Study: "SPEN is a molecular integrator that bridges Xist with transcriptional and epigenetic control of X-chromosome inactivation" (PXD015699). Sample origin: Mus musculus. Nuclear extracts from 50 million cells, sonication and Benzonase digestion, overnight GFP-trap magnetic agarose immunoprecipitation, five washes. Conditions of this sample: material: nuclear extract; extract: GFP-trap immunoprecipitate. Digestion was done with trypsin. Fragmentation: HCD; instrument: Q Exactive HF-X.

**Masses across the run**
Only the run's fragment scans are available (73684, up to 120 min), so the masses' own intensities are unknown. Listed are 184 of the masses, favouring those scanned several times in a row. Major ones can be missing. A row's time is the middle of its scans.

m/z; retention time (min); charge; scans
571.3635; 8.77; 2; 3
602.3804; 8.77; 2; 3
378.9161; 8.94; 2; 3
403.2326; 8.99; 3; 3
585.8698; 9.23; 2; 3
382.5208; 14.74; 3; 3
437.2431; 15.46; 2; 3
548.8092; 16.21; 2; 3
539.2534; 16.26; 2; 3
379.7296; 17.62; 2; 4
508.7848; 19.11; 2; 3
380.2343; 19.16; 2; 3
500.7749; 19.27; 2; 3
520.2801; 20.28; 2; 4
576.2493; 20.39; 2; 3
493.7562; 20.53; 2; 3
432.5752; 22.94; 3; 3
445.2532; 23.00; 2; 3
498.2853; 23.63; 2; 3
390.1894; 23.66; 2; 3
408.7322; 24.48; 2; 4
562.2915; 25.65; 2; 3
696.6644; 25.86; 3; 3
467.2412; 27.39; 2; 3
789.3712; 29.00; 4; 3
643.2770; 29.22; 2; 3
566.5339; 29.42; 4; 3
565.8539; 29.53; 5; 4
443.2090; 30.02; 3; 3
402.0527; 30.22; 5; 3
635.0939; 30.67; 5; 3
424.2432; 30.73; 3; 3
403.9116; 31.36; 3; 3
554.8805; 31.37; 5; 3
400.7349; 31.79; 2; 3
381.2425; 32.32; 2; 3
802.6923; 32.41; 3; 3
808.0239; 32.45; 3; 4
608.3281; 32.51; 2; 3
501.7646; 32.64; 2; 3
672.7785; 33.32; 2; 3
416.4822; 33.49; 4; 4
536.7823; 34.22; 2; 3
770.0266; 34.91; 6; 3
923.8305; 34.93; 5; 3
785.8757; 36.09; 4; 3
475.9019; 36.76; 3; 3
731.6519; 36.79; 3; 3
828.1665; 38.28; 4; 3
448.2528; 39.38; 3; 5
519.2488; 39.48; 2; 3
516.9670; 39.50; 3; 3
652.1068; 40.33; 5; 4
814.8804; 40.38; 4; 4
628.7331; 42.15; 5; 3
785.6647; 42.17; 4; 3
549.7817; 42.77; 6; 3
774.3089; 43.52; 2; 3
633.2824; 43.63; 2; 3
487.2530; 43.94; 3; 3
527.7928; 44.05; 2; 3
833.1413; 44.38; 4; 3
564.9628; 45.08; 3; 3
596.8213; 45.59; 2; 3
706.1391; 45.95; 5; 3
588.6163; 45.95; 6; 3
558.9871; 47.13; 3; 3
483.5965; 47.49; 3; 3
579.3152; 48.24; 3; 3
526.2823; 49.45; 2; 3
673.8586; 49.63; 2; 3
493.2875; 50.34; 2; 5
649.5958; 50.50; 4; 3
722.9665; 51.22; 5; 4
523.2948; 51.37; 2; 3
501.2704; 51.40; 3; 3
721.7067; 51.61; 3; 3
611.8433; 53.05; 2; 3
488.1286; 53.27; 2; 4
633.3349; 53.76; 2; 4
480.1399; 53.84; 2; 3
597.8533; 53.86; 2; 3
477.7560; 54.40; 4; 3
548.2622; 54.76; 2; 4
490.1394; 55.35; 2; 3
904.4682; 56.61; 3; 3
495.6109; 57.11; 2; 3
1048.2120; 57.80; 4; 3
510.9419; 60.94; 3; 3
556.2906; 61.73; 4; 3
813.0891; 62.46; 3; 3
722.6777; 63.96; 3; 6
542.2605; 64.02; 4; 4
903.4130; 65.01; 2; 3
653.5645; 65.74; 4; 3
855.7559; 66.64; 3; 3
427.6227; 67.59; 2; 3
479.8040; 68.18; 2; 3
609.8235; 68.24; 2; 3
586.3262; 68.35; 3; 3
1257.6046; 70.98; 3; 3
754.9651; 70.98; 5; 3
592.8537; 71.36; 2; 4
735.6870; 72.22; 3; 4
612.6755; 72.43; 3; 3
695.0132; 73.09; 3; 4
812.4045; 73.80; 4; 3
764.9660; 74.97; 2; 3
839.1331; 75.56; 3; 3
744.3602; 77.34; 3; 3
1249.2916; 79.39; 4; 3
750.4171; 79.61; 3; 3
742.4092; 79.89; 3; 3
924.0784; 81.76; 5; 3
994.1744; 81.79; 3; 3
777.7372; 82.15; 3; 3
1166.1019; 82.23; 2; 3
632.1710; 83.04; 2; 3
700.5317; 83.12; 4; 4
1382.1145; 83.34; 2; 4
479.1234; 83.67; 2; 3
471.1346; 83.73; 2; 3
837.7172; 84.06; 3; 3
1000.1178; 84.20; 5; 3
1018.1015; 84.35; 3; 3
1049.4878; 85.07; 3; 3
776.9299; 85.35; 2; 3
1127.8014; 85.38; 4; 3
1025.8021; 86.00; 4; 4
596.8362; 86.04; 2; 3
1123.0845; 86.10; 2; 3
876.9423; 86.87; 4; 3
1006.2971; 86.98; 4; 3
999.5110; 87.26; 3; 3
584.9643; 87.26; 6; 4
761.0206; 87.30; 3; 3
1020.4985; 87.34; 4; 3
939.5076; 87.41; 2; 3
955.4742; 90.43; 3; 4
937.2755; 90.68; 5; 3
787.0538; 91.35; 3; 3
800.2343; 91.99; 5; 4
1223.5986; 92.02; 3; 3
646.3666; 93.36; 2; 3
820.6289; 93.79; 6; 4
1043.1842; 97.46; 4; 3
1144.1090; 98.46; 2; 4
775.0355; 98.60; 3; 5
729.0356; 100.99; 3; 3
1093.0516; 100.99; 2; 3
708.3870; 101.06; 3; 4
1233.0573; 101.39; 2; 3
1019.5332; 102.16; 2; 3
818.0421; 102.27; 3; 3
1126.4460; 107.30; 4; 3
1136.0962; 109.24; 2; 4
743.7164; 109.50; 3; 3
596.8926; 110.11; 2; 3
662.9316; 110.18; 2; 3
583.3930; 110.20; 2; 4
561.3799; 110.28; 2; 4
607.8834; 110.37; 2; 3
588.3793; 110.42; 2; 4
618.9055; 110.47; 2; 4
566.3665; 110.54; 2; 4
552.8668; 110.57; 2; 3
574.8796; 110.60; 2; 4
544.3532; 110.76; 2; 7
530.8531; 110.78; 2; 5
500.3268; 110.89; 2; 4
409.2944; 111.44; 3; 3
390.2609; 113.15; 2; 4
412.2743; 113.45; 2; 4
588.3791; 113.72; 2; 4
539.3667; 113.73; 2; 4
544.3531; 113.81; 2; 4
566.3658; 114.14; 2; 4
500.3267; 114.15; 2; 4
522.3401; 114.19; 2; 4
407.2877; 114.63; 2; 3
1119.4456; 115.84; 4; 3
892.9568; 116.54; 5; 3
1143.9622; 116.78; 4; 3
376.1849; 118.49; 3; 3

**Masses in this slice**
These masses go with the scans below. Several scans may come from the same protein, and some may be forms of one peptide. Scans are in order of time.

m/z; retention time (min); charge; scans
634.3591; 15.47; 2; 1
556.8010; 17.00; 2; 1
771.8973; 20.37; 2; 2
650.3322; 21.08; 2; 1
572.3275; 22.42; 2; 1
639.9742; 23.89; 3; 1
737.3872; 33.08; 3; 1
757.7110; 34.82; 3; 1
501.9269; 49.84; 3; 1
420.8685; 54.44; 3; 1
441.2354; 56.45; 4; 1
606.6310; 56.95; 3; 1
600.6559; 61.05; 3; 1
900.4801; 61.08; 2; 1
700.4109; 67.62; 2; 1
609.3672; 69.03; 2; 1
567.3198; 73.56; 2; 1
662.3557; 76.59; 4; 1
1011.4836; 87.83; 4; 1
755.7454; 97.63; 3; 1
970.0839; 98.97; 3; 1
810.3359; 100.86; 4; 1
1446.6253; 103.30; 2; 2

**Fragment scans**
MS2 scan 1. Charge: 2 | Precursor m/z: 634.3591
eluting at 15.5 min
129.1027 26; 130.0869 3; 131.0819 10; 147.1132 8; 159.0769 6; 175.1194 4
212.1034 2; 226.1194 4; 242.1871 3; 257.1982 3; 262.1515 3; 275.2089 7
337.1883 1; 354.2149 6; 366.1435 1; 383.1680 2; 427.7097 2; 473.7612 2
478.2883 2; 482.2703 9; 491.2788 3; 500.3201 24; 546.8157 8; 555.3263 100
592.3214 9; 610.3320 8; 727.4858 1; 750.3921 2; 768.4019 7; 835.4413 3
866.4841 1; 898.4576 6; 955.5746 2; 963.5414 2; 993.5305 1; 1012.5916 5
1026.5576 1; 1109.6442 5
Interpreted peaks: 147.1132 = y1 +K, 275.2089 = y2 +K, 500.3201 = y4 +PQ, 727.4858 = y6 +KV, 955.5746 = y9 +GGN, 478.2883 = y9++, 1012.5916 = y10 +G, 1109.6442 = y11 +P, 555.3263 = y11++, 159.0769 = b2 +SA, 768.4019 = b9, 129.1027 = y1-H2O, 130.0869 = y1-NH3, 257.1982 = y2-H2O, 546.8157 = y11-NH3++, 750.3921 = b9-H2O, 131.0819 = a2, 212.1034 = internal PGG, 226.1194 = internal PQ, 354.2149 = internal PQK, 383.1680 = internal PGGGN
Call: SAPGGGNKVPQKK
Confidence: near certain, 99%
Source protein: Nucleophosmin (Npm1, Q61937)

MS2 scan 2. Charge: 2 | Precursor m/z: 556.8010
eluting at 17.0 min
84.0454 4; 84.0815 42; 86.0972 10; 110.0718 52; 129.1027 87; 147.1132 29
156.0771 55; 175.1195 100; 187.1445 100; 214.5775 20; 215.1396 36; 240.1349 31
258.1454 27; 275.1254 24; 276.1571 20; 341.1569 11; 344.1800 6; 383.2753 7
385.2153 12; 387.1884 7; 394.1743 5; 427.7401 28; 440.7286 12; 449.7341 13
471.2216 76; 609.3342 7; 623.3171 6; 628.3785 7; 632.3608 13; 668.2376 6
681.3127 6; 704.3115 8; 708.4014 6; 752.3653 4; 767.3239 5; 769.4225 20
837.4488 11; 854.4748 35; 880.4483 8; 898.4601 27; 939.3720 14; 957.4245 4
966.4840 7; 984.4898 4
Interpreted peaks: 147.1132 = y1 +K, 276.1571 = y2 +E, 632.3608 = y5 +KVE, 769.4225 = y6 +H, 385.2153 = y6++, 898.4601 = y7 +E, 449.7341 = y7++, 215.1396 = b2 +TL, 344.1800 = b3 +E, 609.3342 = b5 +HK, 708.4014 = b6 +V, 837.4488 = b7 +E, 966.4840 = b8 +E, 129.1027 = y1-H2O, 258.1454 = y2-H2O, 387.1884 = y3-H2O, 880.4483 = y7-H2O, 440.7286 = y7-H2O++, 187.1445 = a2, 84.0454 = imm(E-H2O), 84.0815 = imm(K-NH3), 86.0972 = imm(L/I), 110.0718 = imm(H)
Call: TLEHKVEEK
Confidence: near certain, 99%
Source protein: Calcium-binding and coiled-coil domain-containing protein 2 (Calcoco2, A2A6M5)

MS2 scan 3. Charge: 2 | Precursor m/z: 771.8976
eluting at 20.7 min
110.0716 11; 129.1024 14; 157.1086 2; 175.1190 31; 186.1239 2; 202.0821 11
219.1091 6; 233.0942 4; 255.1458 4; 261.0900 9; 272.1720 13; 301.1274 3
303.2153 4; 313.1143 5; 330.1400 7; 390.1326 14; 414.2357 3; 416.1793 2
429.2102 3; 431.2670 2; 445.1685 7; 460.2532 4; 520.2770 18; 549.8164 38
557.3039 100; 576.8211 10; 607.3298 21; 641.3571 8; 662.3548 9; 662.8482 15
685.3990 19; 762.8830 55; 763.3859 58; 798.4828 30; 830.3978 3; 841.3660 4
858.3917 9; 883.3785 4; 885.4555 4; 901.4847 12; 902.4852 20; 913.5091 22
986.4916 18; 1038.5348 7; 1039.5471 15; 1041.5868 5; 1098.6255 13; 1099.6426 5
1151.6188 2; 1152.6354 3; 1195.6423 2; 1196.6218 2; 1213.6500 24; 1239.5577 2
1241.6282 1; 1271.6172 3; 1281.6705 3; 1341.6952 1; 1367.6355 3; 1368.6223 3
Interpreted peaks: 175.1190 = y1 +R, 272.1720 = y2 +P, 460.2532 = y4 +ST, 557.3039 = y5 +P, 685.3990 = y6 +K, 798.4828 = y7 +L, 913.5091 = y8 +D, 1098.6255 = y10 +GK, 549.8164 = y10++, 1213.6500 = y11 +N[Deamidated], 607.3298 = y11++, 202.0821 = b2 +SN, 330.1400 = b3 +Q, 445.1685 = b4 +N[Deamidated], 858.3917 = b8, 986.4916 = b9 +K, 1271.6172 = b12 +PST, 157.1086 = y1-H2O, 255.1458 = y2-NH3, 1195.6423 = y11-H2O, 1196.6218 = y11-NH3, 662.3548 = y12-H2O++, 662.8482 = y12-NH3++, 313.1143 = b3-NH3, 841.3660 = b8-NH3, 830.3978 = a8, 762.8830 = p-H2O++, 763.3859 = p-NH3++, 186.1239 = internal GK, 414.2357 = internal GKDL, 416.1793 = internal N[Deamidated]GKD, 429.2102 = internal QN[Deamidated]GK
Call: SNQN[Deamidated]GKDLKPSTPR
Confidence: near certain, 99%
Source protein: Nucleophosmin (Npm1, Q61937)

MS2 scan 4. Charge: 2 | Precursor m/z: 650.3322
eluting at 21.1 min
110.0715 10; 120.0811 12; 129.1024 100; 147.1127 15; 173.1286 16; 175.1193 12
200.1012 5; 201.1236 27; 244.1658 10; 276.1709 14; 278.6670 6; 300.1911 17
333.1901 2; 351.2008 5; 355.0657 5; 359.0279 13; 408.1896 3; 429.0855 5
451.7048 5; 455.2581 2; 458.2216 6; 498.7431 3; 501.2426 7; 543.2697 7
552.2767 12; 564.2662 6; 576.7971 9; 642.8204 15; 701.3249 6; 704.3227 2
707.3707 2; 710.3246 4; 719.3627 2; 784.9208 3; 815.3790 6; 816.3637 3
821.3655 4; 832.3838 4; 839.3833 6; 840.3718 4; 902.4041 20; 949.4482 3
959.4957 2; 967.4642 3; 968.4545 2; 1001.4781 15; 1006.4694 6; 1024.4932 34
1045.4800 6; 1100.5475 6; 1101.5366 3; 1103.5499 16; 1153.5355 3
Interpreted peaks: 147.1127 = y1 +K, 351.2008 = y3 +GF, 710.3246 = y6 +ETE, 839.3833 = y7 +E, 967.4642 = y8 +K, 1024.4932 = y9 +G, 576.7971 = y10++ +K, 276.1709 = b2 +FK, 333.1901 = b3 +G, 719.3627 = b6 +KEE, 949.4482 = b8 +TE, 1006.4694 = b9 +G, 1153.5355 = b10 +F, 129.1024 = y1-H2O, 564.2662 = y5-NH3, 821.3655 = y7-H2O, 120.0811 = imm(F)
Call: FKGKEETEGFK
Confidence: near certain, 99%
Source protein: Parafibromin (Cdc73, Q8JZM7)

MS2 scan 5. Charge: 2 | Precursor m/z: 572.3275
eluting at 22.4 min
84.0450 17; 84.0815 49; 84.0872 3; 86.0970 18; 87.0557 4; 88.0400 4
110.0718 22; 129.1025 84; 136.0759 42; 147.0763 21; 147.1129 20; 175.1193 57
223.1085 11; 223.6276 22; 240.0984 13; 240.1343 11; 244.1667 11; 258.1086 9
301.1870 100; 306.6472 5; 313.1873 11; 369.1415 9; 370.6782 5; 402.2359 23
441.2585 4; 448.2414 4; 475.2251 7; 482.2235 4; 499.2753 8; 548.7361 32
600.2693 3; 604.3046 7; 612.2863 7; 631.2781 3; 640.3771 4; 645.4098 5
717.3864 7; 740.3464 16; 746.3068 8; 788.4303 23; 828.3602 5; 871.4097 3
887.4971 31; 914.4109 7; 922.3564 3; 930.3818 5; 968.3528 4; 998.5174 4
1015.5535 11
Interpreted peaks: 175.1193 = y1 +R, 604.3046 = y5, 717.3864 = y6 +L, 788.4303 = y7 +A, 887.4971 = y8 +V, 1015.5535 = y9 +Q, 998.5174 = y9-NH3, 499.2753 = y9-H2O++, 240.1343 = b2-NH3, 84.0450 = imm(E-H2O), 84.0815 = imm(K-NH3), 86.0970 = imm(L/I)
Call: KQVALEATQR
Confidence: near certain, 99%
Source protein: Calcium-binding and coiled-coil domain-containing protein 2 (Calcoco2, A2A6M5)

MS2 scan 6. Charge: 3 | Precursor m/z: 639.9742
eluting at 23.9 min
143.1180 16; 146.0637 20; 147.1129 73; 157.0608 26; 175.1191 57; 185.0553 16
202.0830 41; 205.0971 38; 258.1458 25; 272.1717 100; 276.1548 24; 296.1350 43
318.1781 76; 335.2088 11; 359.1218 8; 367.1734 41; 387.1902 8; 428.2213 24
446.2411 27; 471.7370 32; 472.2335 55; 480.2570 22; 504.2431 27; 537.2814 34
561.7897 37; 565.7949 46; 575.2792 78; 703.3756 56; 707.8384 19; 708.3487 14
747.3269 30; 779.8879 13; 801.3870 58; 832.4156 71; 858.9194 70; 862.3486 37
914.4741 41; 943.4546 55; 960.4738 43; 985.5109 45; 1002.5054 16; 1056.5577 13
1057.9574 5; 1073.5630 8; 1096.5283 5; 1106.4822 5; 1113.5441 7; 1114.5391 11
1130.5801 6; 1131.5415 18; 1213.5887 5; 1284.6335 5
Interpreted peaks: 147.1129 = y1 +K, 318.1781 = y3 +GN, 504.2431 = y5 +AD, 747.3269 = y7 +NE, 862.3486 = y8 +D, 1106.4822 = y10 +ML, 779.8879 = y14++, 858.9194 = y16++ +GT, 202.0830 = b2 +SN, 472.2335 = b9++, 1056.5577 = b10 +L, 707.8384 = b13++ +DNE, 185.0553 = b2-NH3, 359.1218 = internal DNE
Call: SNGTKRPAMLDNEADGNK
Confidence: near certain, 99%
Source protein: Ubiquitin carboxyl-terminal hydrolase 7 (Usp7, Q6A4J8)

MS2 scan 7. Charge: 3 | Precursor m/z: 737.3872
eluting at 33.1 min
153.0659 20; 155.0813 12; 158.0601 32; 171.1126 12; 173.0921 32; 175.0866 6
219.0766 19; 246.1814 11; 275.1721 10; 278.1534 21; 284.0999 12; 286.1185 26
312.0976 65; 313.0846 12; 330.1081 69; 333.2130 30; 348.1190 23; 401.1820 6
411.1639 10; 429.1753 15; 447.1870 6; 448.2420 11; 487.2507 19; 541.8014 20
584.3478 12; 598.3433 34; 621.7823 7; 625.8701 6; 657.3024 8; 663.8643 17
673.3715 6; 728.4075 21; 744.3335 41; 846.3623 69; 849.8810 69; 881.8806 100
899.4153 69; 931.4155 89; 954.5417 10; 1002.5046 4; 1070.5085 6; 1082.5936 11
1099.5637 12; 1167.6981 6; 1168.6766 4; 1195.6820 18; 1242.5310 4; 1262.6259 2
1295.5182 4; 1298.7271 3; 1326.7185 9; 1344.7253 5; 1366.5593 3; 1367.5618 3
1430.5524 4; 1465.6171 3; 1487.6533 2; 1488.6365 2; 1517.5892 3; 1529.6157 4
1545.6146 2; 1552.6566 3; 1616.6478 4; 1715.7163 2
Interpreted peaks: 275.1721 = y2 +QK, 487.2507 = y4 +PD, 1002.5046 = y9, 1099.5637 = y10 +P, 1262.6259 = y11 +Y, 173.0921 = b3++ +DKT
Call: DKTPLHQKYPSSEVLPDQK
Confidence: very likely, 90%
Source protein: Myb-related protein B (Mybl2, P48972)

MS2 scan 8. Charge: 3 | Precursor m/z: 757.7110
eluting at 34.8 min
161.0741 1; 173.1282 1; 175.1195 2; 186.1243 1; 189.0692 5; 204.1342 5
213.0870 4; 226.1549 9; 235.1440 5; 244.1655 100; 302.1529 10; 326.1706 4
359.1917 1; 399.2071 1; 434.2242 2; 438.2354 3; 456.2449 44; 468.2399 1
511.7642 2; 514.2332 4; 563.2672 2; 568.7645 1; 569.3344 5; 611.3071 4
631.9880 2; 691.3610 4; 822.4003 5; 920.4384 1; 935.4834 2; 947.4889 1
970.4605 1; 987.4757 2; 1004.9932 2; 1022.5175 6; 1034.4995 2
Interpreted peaks: no ion series assigned
Call: unassigned

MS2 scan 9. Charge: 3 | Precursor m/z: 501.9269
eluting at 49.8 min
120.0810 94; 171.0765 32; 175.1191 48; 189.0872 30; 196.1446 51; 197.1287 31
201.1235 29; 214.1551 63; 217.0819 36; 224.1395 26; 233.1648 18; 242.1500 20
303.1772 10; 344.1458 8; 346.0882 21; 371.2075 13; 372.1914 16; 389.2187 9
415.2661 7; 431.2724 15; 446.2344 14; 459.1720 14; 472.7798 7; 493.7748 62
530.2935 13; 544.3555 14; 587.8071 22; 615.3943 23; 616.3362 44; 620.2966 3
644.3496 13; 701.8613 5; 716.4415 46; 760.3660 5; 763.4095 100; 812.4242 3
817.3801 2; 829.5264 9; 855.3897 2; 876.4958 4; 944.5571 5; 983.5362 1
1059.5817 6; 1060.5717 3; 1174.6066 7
Interpreted peaks: 175.1191 = y1 +R, 303.1772 = y2 +Q, 431.2724 = y3 +K, 544.3555 = y4 +L, 615.3943 = y5 +A, 716.4415 = y6 +T, 829.5264 = y7 +I, 415.2661 = y7++, 944.5571 = y8 +D, 472.7798 = y8++, 1059.5817 = y9 +D, 530.2935 = y9++, 1174.6066 = y10 +D, 587.8071 = y10++, 644.3496 = y11++ +L, 701.8613 = y12++ +D, 217.0819 = b2 +TD, 189.0872 = a2, 344.1458 = internal DLD, 346.0882 = internal DDD, 459.1720 = internal DLDD
Call: TDLDDDITALKQR
Confidence: near certain, 99%
Source protein: Parafibromin (Cdc73, Q8JZM7)
Likely interfering peptide: QIFLGGVDR (2+, m/z 502.78): 242.1500 = b2, 389.2187 = b3, 446.2344 = y4, 763.4095 = y7, 876.4958 = y8

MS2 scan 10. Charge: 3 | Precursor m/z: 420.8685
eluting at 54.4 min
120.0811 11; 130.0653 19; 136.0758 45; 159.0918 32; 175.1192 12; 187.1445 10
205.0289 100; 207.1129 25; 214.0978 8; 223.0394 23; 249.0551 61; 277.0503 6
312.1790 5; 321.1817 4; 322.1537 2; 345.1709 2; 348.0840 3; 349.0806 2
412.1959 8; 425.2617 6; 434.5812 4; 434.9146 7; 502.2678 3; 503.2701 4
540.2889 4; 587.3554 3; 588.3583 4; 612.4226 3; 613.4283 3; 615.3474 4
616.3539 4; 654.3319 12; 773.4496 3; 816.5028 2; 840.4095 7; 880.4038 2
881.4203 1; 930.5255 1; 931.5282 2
Interpreted peaks: 175.1192 = y1 +R, 312.1790 = y2 +H, 425.2617 = y3 +L, 540.2889 = y4 +D, 654.3319 = y5 +N, 840.4095 = y6 +W, 412.1959 = y6-NH3++, 207.1129 = a2, 136.0758 = imm(Y), 159.0918 = imm(W)
Call: AYWWNDLHR
Confidence: near certain, 99%
Source protein: Calcium-binding and coiled-coil domain-containing protein 2 (Calcoco2, A2A6M5)

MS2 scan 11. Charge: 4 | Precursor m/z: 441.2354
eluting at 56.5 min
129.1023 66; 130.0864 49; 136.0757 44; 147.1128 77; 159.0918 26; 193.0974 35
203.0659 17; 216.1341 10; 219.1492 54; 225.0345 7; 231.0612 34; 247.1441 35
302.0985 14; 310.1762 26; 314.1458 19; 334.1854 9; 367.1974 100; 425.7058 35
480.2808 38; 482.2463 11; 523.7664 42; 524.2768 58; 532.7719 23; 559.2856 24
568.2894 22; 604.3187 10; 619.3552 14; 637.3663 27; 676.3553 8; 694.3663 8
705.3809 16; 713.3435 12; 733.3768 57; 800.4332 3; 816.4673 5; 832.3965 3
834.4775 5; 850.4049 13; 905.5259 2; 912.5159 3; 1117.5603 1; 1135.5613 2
Interpreted peaks: 147.1128 = y1 +K, 310.1762 = y2 +Y, 367.1974 = y3 +G, 480.2808 = y4 +L, 912.5159 = y8, 231.0612 = b2 +DD, 302.0985 = b3 +A, 713.3435 = b7, 850.4049 = b8 +H, 425.7058 = b8++, 482.2463 = b9++ +L, 532.7719 = b10++ +T, 568.2894 = b11++ +A, 129.1023 = y1-H2O, 130.0864 = y1-NH3, 832.3965 = b8-H2O, 523.7664 = b10-H2O++, 1117.5603 = b11-H2O, 559.2856 = b11-H2O++, 203.0659 = a2, 216.1341 = internal SK, 334.1854 = internal PVH, 619.3552 = internal PVHLTA, 136.0757 = imm(Y)
Call: DDASKPVHLTAFLGYK
Confidence: near certain, 99%
Source protein: Large ribosomal subunit protein uL3 (Rpl3, P27659)

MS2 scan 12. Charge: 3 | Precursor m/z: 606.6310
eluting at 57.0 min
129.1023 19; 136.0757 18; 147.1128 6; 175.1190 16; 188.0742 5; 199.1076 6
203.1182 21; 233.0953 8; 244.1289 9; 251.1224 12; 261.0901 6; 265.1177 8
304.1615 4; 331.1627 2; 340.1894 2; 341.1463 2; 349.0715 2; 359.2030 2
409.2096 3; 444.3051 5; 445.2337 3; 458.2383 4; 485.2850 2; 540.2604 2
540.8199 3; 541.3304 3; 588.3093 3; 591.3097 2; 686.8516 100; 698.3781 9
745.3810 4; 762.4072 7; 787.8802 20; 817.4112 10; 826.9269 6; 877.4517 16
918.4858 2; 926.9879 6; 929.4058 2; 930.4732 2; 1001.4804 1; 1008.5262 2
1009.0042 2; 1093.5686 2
Interpreted peaks: 175.1190 = y1 +R, 444.3051 = y3 +RL, 445.2337 = y7++, 686.8516 = y12++, 787.8802 = y14++ +SD, 244.1289 = b3 +SGV, 331.1627 = b4 +S, 1001.4804 = y8-NH3
Call: SGVSDPGSLESGWDRLR
Confidence: very likely, 90%
Source protein: Complex I assembly factor TIMMDC1, mitochondrial (Timmdc1, Q8BUY5)

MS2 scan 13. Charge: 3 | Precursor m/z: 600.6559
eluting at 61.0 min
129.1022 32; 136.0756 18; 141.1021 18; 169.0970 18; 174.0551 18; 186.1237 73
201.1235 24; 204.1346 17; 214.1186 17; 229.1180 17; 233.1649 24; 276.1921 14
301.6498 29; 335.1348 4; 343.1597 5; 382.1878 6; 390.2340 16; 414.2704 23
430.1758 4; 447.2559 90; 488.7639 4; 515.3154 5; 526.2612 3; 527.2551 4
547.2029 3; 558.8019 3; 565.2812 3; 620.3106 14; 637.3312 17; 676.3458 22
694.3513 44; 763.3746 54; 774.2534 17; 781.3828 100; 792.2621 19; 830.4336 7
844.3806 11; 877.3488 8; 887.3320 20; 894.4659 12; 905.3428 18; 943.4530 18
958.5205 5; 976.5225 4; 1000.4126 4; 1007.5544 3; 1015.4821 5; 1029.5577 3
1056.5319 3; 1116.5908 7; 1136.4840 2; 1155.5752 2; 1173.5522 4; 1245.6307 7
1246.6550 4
Interpreted peaks: 204.1346 = y2 +GK, 414.2704 = y4 +PL, 515.3154 = y5 +T, 830.4336 = y7 +EW, 958.5205 = y8 +K, 1029.5577 = y9 +A, 1116.5908 = y10 +S, 558.8019 = y10++, 1245.6307 = y11 +E, 214.1186 = b2 +NV, 343.1597 = b3 +E, 129.1022 = y1-H2O, 186.1237 = a2
Call: NVEVIESAKEWTPLGK
Confidence: near certain, 99%
Source protein: AP-3 complex subunit beta-1 (Ap3b1, Q9Z1T1)

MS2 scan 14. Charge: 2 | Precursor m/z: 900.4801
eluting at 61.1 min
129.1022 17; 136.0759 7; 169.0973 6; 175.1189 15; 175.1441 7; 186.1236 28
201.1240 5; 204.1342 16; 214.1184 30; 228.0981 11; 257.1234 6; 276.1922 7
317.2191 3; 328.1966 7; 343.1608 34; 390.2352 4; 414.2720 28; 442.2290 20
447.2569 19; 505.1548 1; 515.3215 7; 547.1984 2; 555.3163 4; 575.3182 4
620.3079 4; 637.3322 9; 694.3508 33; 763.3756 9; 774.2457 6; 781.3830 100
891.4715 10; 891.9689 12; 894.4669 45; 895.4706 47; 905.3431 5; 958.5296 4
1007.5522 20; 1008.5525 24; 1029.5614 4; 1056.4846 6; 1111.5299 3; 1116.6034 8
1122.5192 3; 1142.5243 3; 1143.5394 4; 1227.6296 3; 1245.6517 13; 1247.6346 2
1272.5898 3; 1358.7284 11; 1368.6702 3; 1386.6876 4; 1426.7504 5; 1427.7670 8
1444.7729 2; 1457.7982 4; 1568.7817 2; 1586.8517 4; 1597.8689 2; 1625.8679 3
The same neutral mass as scan 13, at another charge and at about the same time. Recurring here: scan 13's b3, y2, y4, y5, y8, y9, y10 and y11.
Interpreted peaks: 204.1342 = y2 +GK, 317.2191 = y3 +L, 414.2720 = y4 +P, 515.3215 = y5 +T, 958.5296 = y8 +KEW, 1029.5614 = y9 +A, 1116.6034 = y10 +S, 1245.6517 = y11 +E, 1358.7284 = y12 +I, 1457.7982 = y13 +V, 1586.8517 = y14 +E, 214.1184 = b2 +NV, 343.1608 = b3 +E, 442.2290 = b4 +V, 555.3163 = b5 +I, 1386.6876 = b12, 129.1022 = y1-H2O, 1227.6296 = y11-H2O, 1368.6702 = b12-H2O, 186.1236 = a2, 891.4715 = p-H2O++, 891.9689 = p-NH3++
Call: NVEVIESAKEWTPLGK
Confidence: near certain, 99%
Source protein: AP-3 complex subunit beta-1 (Ap3b1, Q9Z1T1)

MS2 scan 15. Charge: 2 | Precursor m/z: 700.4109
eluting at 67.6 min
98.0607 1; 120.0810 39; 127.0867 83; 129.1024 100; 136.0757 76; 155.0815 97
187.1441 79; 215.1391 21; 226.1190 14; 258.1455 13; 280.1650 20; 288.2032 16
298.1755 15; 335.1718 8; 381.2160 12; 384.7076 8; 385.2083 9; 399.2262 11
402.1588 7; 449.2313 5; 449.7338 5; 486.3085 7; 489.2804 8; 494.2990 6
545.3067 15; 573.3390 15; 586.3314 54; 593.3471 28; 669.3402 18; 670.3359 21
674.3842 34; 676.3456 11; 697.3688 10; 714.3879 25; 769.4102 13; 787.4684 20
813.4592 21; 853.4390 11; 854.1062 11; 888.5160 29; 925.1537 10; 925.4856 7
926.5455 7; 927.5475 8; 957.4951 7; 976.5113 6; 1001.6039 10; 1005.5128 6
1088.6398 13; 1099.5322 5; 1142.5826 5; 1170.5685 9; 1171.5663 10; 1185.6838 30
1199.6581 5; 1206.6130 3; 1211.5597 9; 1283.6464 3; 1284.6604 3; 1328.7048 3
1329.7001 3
Interpreted peaks: 288.2032 = y2 +LR, 486.3085 = y4 +TP, 573.3390 = y5 +S, 674.3842 = y6 +T, 787.4684 = y7 +L, 888.5160 = y8 +T, 1001.6039 = y9 +L, 1088.6398 = y10 +S, 1185.6838 = y11 +P, 593.3471 = y11++, 215.1391 = b2 +TI, 399.2262 = b4 +PS, 381.2160 = b4-H2O, 494.2990 = b5-H2O, 187.1441 = a2, 280.1650 = internal IPS-H2O, 298.1755 = internal IPS
Call: TIPSLTLTSTPLR
Confidence: near certain, 99%
Source protein: Ubiquitin carboxyl-terminal hydrolase 37 (Usp37, Q8C0R0)

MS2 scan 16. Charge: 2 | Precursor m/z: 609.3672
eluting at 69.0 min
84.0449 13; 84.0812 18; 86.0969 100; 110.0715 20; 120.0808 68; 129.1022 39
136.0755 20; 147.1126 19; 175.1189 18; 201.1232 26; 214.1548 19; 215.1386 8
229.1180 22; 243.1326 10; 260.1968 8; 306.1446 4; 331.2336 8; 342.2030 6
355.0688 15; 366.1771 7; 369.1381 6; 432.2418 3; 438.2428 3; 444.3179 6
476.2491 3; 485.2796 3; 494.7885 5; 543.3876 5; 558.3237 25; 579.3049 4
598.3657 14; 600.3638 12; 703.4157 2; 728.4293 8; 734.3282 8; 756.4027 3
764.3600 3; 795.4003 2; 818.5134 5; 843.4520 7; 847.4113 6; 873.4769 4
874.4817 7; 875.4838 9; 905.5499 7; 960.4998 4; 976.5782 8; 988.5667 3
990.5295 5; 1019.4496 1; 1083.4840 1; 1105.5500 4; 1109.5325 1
Interpreted peaks: 147.1126 = y1 +K, 260.1968 = y2 +L, 331.2336 = y3 +A, 444.3179 = y4 +L, 543.3876 = y5 +V, 818.5134 = y7 +FQ, 905.5499 = y8 +S, 976.5782 = y9 +A, 129.1022 = y1-H2O, 756.4027 = b7-H2O, 214.1548 = a2, 600.3638 = p-H2O++, 306.1446 = internal ASF, 84.0449 = imm(Q-NH3), 84.0812 = imm(K-NH3), 86.0969 = imm(L/I), 120.0808 = imm(F)
Call: QLASFQVLALK
Confidence: near certain, 99%
Source protein: Mdm2-binding protein (Mtbp, Q8BJS8)
Likely interfering peptide: LDFDGLPSGIGK (2+, m/z 609.82): 229.1180 = b2, 558.3237 = y6, 728.4293 = y8, 843.4520 = y9, 990.5295 = y10, 1105.5500 = y11

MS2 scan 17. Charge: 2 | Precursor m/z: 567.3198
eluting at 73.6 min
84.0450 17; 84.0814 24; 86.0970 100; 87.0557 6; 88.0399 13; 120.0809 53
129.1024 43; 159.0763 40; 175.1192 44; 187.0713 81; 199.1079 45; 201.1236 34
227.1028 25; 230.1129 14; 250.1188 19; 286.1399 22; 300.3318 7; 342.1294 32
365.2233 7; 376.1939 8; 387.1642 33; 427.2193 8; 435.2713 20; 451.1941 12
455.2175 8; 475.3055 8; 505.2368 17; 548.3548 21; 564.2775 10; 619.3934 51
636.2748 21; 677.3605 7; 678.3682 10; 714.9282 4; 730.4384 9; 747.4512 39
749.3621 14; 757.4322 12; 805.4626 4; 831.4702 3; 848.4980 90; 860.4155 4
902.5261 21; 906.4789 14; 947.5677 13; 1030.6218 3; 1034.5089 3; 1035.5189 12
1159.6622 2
Interpreted peaks: 175.1192 = y1 +R, 435.2713 = y3 +FL, 548.3548 = y4 +L, 619.3934 = y5 +A, 747.4512 = y6 +Q, 848.4980 = y7 +T, 947.5677 = y8 +V, 187.0713 = b2 +DA, 286.1399 = b3 +V, 831.4702 = y7-NH3, 88.0399 = a1, 159.0763 = a2, 201.1236 = internal VT, 230.1129 = internal TQ, 84.0450 = imm(Q-NH3), 86.0970 = imm(L/I), 120.0809 = imm(F)
Call: DAVTQALFLR
Confidence: near certain, 99%
Source protein: WD repeat-containing protein 3 (Wdr3, Q8BHB4)

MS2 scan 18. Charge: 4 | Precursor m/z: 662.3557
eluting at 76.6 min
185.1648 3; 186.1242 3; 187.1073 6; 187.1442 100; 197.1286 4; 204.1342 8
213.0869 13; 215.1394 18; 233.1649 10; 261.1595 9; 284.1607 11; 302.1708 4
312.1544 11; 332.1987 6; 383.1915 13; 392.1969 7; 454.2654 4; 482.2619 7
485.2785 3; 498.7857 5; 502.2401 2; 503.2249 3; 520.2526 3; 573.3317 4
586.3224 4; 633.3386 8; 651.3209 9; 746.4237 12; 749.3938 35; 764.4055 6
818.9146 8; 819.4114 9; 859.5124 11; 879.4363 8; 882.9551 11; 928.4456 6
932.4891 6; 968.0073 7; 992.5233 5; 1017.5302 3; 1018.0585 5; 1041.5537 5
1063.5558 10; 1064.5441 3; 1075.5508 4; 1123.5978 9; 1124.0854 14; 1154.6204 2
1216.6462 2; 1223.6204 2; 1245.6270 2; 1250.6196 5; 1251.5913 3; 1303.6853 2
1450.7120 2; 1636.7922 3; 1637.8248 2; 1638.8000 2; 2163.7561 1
Interpreted peaks: 204.1342 = y2 +GK, 392.1969 = y4 +GM, 520.2526 = y5 +Q, 633.3386 = y6 +L, 746.4237 = y7 +L, 859.5124 = y8 +L, 498.7857 = y9++ +H, 1216.6462 = y11 +GY, 1303.6853 = y12 +S, 1636.7922 = y15 +GEF, 818.9146 = y15++, 882.9551 = y16++ +K, 932.4891 = y17++ +V, 968.0073 = y18++ +A, 1017.5302 = y19++ +V, 1123.5978 = y21++ +PD, 749.3938 = y21+++, 215.1394 = b2 +TI, 302.1708 = b3 +S, 186.1242 = y2-H2O, 187.1073 = y2-NH3, 503.2249 = y5-NH3, 197.1286 = b2-H2O, 284.1607 = b3-H2O, 187.1442 = a2, 213.0869 = internal PD, 312.1544 = internal VPD, 383.1915 = internal PDVA, 482.2619 = internal PDVAV, 819.4114 = y15++ iso1
Call: TISVPDVAVKGEFSGYHLLLQGMGK
Confidence: near certain, 99%
Source protein: Mdm2-binding protein (Mtbp, Q8BJS8)

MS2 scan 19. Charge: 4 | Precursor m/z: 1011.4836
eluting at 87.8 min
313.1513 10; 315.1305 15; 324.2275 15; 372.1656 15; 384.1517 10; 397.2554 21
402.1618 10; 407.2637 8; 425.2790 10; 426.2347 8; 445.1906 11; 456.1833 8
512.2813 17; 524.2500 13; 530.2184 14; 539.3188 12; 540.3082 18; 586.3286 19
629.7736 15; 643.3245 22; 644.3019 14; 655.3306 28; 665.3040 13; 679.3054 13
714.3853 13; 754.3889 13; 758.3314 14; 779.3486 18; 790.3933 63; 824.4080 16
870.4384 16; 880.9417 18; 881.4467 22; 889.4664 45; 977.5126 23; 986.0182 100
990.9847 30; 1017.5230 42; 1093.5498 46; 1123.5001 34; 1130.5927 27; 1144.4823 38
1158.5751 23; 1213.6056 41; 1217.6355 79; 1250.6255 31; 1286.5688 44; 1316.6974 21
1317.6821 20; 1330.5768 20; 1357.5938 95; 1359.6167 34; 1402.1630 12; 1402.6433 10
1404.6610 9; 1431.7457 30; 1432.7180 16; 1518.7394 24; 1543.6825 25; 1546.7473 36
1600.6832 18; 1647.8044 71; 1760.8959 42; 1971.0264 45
Interpreted peaks: 397.2554 = y3 +HLK, 512.2813 = y4 +D, 643.3245 = y5 +M, 790.3933 = y6 +F, 889.4664 = y7 +V, 1017.5230 = y8 +Q, 1130.5927 = y9 +L, 1217.6355 = y10 +S, 1316.6974 = y11 +V, 1431.7457 = y12 +D, 1546.7473 = y13 +D, 1647.8044 = y14 +T, 824.4080 = y14++, 1760.8959 = y15 +L, 880.9417 = y15++, 1971.0264 = y17 +PI, 986.0182 = y17++, 1093.5498 = y20++ +SGA, 1250.6255 = y23++ +GQE, 1123.5001 = b10, 1286.5688 = b11 +Y, 1357.5938 = b12 +A, 679.3054 = b12++, 1543.6825 = b13 +W, 1600.6832 = b14 +G, 977.5126 = y17-NH3++, 1213.6056 = y22-NH3++, 1404.6610 = b26-H2O++, 313.1513 = internal PSQ, 315.1305 = internal GQE, 324.2275 = internal PIL, 372.1656 = internal WGQ, 402.1618 = internal GQES, 425.2790 = internal PILT, 445.1906 = internal LTDD, 655.3306 = internal PILTDD, 665.3040 = internal PSQTHN, 881.4467 = y15++ iso1
Call: VNPSQTHNNMYAWGQESGAPILTDDVSLQVFMDHLK
Confidence: near certain, 99%
Source protein: Protein transport protein Sec23A (Sec23a, Q01405)

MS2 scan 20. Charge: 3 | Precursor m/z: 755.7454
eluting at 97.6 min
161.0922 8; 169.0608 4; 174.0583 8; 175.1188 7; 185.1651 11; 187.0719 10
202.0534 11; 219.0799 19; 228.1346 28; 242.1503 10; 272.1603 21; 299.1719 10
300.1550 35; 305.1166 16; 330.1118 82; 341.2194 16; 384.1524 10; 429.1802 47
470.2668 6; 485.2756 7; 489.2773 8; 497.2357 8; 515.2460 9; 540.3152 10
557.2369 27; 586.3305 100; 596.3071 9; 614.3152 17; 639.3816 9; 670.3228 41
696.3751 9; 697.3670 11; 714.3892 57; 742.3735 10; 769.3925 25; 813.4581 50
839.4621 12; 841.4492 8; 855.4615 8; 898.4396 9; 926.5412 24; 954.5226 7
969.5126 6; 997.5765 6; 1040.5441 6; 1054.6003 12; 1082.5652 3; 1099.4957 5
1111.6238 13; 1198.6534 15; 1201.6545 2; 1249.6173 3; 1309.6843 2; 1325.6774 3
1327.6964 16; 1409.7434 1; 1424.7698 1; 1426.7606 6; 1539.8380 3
Interpreted peaks: 175.1188 = y1 +R, 839.4621 = y7, 1539.8380 = y13, 228.1346 = b2 +QV, 813.4581 = b7, 485.2756 = b8++ +R, 1426.7606 = b12, 1409.7434 = b12-NH3
Call: QVQELKSRLESQYLTSSLR
Confidence: long shot, 30%
Source protein: Phosphatidylinositol-3,5-bisphosphate 3-phosphatase MTMR3 (Mtmr3, Q8K296), if the peptide is right

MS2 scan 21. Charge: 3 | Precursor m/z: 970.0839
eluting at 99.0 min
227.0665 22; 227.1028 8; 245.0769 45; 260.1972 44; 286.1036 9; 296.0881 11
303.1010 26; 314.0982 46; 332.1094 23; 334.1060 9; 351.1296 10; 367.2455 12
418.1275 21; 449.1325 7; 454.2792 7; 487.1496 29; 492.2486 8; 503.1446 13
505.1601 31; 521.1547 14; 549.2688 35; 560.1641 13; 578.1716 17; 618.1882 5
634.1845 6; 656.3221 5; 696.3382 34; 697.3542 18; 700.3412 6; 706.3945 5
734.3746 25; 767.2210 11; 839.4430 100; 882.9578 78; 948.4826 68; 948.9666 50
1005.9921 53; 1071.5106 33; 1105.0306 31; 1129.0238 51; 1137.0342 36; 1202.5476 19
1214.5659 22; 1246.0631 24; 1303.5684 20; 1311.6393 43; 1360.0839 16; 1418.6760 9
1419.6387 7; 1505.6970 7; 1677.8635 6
Interpreted peaks: 260.1972 = y2 +LK, 492.2486 = y4 +CE, 549.2688 = y5 +G, 696.3382 = y6 +F, 1311.6393 = y11, 656.3221 = y11++, 734.3746 = y12++ +R, 1677.8635 = y14 +PL, 839.4430 = y14++, 882.9578 = y15++ +S, 948.4826 = y16++ +M, 1005.9921 = y17++ +D, 1071.5106 = y18++ +M, 1129.0238 = y19++ +D, 1202.5476 = y20++ +M[Oxidation], 1246.0631 = y21++ +S, 1303.5684 = y22++ +D, 303.1010 = b2 +[Acetyl]-ME, 418.1275 = b3 +D, 505.1601 = b4 +S, 767.2210 = b6 +M[Oxidation]D, 487.1496 = b4-H2O, 634.1845 = b5-H2O, 227.0665 = internal ED-H2O, 245.0769 = internal ED, 314.0982 = internal EDS-H2O, 332.1094 = internal EDS, 334.1060 = internal DMS, 367.2455 = internal PLR, 454.2792 = internal SPLR, 706.3945 = internal PLRPQN
Call: [Acetyl]-MEDSM[Oxidation]DMDMSPLRPQNYLFGCELK
Confidence: near certain, 98%
Source protein: Nucleophosmin (Npm1, Q61937)

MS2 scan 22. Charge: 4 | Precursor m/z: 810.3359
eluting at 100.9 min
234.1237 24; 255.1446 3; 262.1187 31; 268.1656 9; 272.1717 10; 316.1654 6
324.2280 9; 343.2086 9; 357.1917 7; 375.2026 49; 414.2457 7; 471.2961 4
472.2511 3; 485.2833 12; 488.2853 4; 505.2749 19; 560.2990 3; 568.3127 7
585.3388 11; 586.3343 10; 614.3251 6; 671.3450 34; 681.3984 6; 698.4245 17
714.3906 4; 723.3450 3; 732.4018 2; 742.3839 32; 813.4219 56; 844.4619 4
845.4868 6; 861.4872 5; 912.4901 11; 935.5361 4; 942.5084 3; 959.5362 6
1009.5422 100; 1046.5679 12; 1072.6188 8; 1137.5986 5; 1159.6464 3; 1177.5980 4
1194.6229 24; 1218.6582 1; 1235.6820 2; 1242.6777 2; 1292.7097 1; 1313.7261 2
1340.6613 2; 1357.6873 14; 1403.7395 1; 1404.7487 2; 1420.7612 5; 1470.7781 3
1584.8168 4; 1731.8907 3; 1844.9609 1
Interpreted peaks: no ion series assigned
Call: unidentified
Several fragments fit a peptide of similar m/z: NFLPILFNLYGQPVAAGEAAAPR (3+, m/z 810.44): 262.1187 = b2, 272.1717 = y2, 343.2086 = y3, 375.2026 = b3, 414.2457 = y4, 485.2833 = y5, 585.3388 = b5, 614.3251 = y6, 671.3450 = y7, 698.4245 = b6, 742.3839 = y8, 813.4219 = y9, 845.4868 = b7, 912.4901 = y10, 959.5362 = b8, 1009.5422 = y11, 1072.6188 = b9, 1137.5986 = y12, 1194.6229 = y13, 1235.6820 = b10, 1292.7097 = b11, 1357.6873 = y14, 1420.7612 = b12, 1470.7781 = y15, 1584.8168 = y16, 1731.8907 = y17, 1844.9609 = y18

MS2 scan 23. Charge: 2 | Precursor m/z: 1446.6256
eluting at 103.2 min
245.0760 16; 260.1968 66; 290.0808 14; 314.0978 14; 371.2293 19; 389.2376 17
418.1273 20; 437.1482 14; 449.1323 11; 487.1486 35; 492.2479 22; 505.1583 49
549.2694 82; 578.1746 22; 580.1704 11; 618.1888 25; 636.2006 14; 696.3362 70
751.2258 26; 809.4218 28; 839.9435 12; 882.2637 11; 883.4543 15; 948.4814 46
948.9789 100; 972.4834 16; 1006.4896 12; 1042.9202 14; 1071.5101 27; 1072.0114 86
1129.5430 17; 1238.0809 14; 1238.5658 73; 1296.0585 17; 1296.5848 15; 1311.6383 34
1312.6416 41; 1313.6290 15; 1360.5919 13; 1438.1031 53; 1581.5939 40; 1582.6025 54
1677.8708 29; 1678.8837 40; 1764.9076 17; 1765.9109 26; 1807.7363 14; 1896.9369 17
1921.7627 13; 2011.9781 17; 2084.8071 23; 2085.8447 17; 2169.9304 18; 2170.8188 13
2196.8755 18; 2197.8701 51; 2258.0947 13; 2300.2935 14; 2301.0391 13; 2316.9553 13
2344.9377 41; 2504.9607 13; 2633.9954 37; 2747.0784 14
Compared with scan 21, the neutral mass is about 15.99 Da lighter. The peaks in common include scan 21's y2, y4, y5, y6, y11, y14, y16++ and y18++. Shifted by that mass: that scan's b6 to 751.2258.
Interpreted peaks: 260.1968 = y2 +LK, 389.2376 = y3 +E, 492.2479 = y4 +C, 549.2694 = y5 +G, 696.3362 = y6 +F, 809.4218 = y7 +L, 972.4834 = y8 +Y, 1311.6383 = y11 +PQN, 1677.8708 = y14 +PLR, 1764.9076 = y15 +S, 948.4814 = y16++ +M, 1071.5101 = y18++ +MD, 418.1273 = b3 +[Acetyl]-MED, 505.1583 = b4 +S, 636.2006 = b5 +M, 751.2258 = b6 +D, 882.2637 = b7 +M, 1581.5939 = b13, 371.2293 = y3-H2O, 487.1486 = b4-H2O, 618.1888 = b5-H2O, 1438.1031 = p-NH3++, 245.0760 = internal ED, 290.0808 = internal GCE, 437.1482 = internal FGCE, 449.1323 = internal DSMD, 948.9789 = y16++ iso1, 1312.6416 = y11 iso1, 1582.6025 = b13 iso1, 1678.8837 = y14 iso1, 1765.9109 = y15 iso1
Call: [Acetyl]-MEDSMDMDMSPLRPQNYLFGCELK
Confidence: near certain, 99%
Source protein: Nucleophosmin (Npm1, Q61937)

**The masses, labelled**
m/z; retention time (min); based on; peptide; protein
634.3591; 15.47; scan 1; SAPGGGNKVPQKK; Npm1
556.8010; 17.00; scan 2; TLEHKVEEK; Calcoco2
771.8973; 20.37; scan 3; SNQN[Deamidated]GKDLKPSTPR; Npm1
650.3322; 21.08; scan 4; FKGKEETEGFK; Cdc73
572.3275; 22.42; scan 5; KQVALEATQR; Calcoco2
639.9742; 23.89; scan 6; SNGTKRPAMLDNEADGNK; Usp7
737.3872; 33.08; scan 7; DKTPLHQKYPSSEVLPDQK; Mybl2
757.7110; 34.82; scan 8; no label; -
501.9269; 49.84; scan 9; TDLDDDITALKQR; Cdc73
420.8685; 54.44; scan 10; AYWWNDLHR; Calcoco2
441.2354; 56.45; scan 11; DDASKPVHLTAFLGYK; Rpl3
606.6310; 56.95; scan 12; SGVSDPGSLESGWDRLR; Timmdc1
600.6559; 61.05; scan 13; NVEVIESAKEWTPLGK; Ap3b1
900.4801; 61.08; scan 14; NVEVIESAKEWTPLGK; Ap3b1
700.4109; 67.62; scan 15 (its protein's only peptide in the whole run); TIPSLTLTSTPLR; Usp37 (rests on one peptide)
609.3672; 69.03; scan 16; QLASFQVLALK; Mtbp
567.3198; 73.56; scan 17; DAVTQALFLR; Wdr3
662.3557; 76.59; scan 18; TISVPDVAVKGEFSGYHLLLQGMGK; Mtbp
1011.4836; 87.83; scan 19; VNPSQTHNNMYAWGQESGAPILTDDVSLQVFMDHLK; Sec23a
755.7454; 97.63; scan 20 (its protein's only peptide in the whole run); QVQELKSRLESQYLTSSLR (only a guess); Mtmr3, if the peptide is right (rests on one peptide)
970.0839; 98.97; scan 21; [Acetyl]-MEDSM[Oxidation]DMDMSPLRPQNYLFGCELK; Npm1
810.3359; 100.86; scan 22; no label; -
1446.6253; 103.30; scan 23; [Acetyl]-MEDSMDMDMSPLRPQNYLFGCELK; Npm1

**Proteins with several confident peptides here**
- Scans 1, 3, 21 and 23: 3 peptides of Nucleophosmin (Npm1, Q61937). These scans cover residues 1-24, 143-155 and 206-219 of its 292 residues.
- Scans 2, 5 and 10: 3 peptides of Calcium-binding and coiled-coil domain-containing protein 2 (Calcoco2, A2A6M5). These scans cover residues 168-177, 181-189 and 323-331 of its 331 residues.
- Scans 4 and 9: 2 peptides of Parafibromin (Cdc73, Q8JZM7). These scans cover residues 199-211 and 298-308 of its 531 residues.
- Scans 16 and 18: 2 peptides of Mdm2-binding protein (Mtbp, Q8BJS8). These scans cover residues 380-404 and 463-473 of its 894 residues.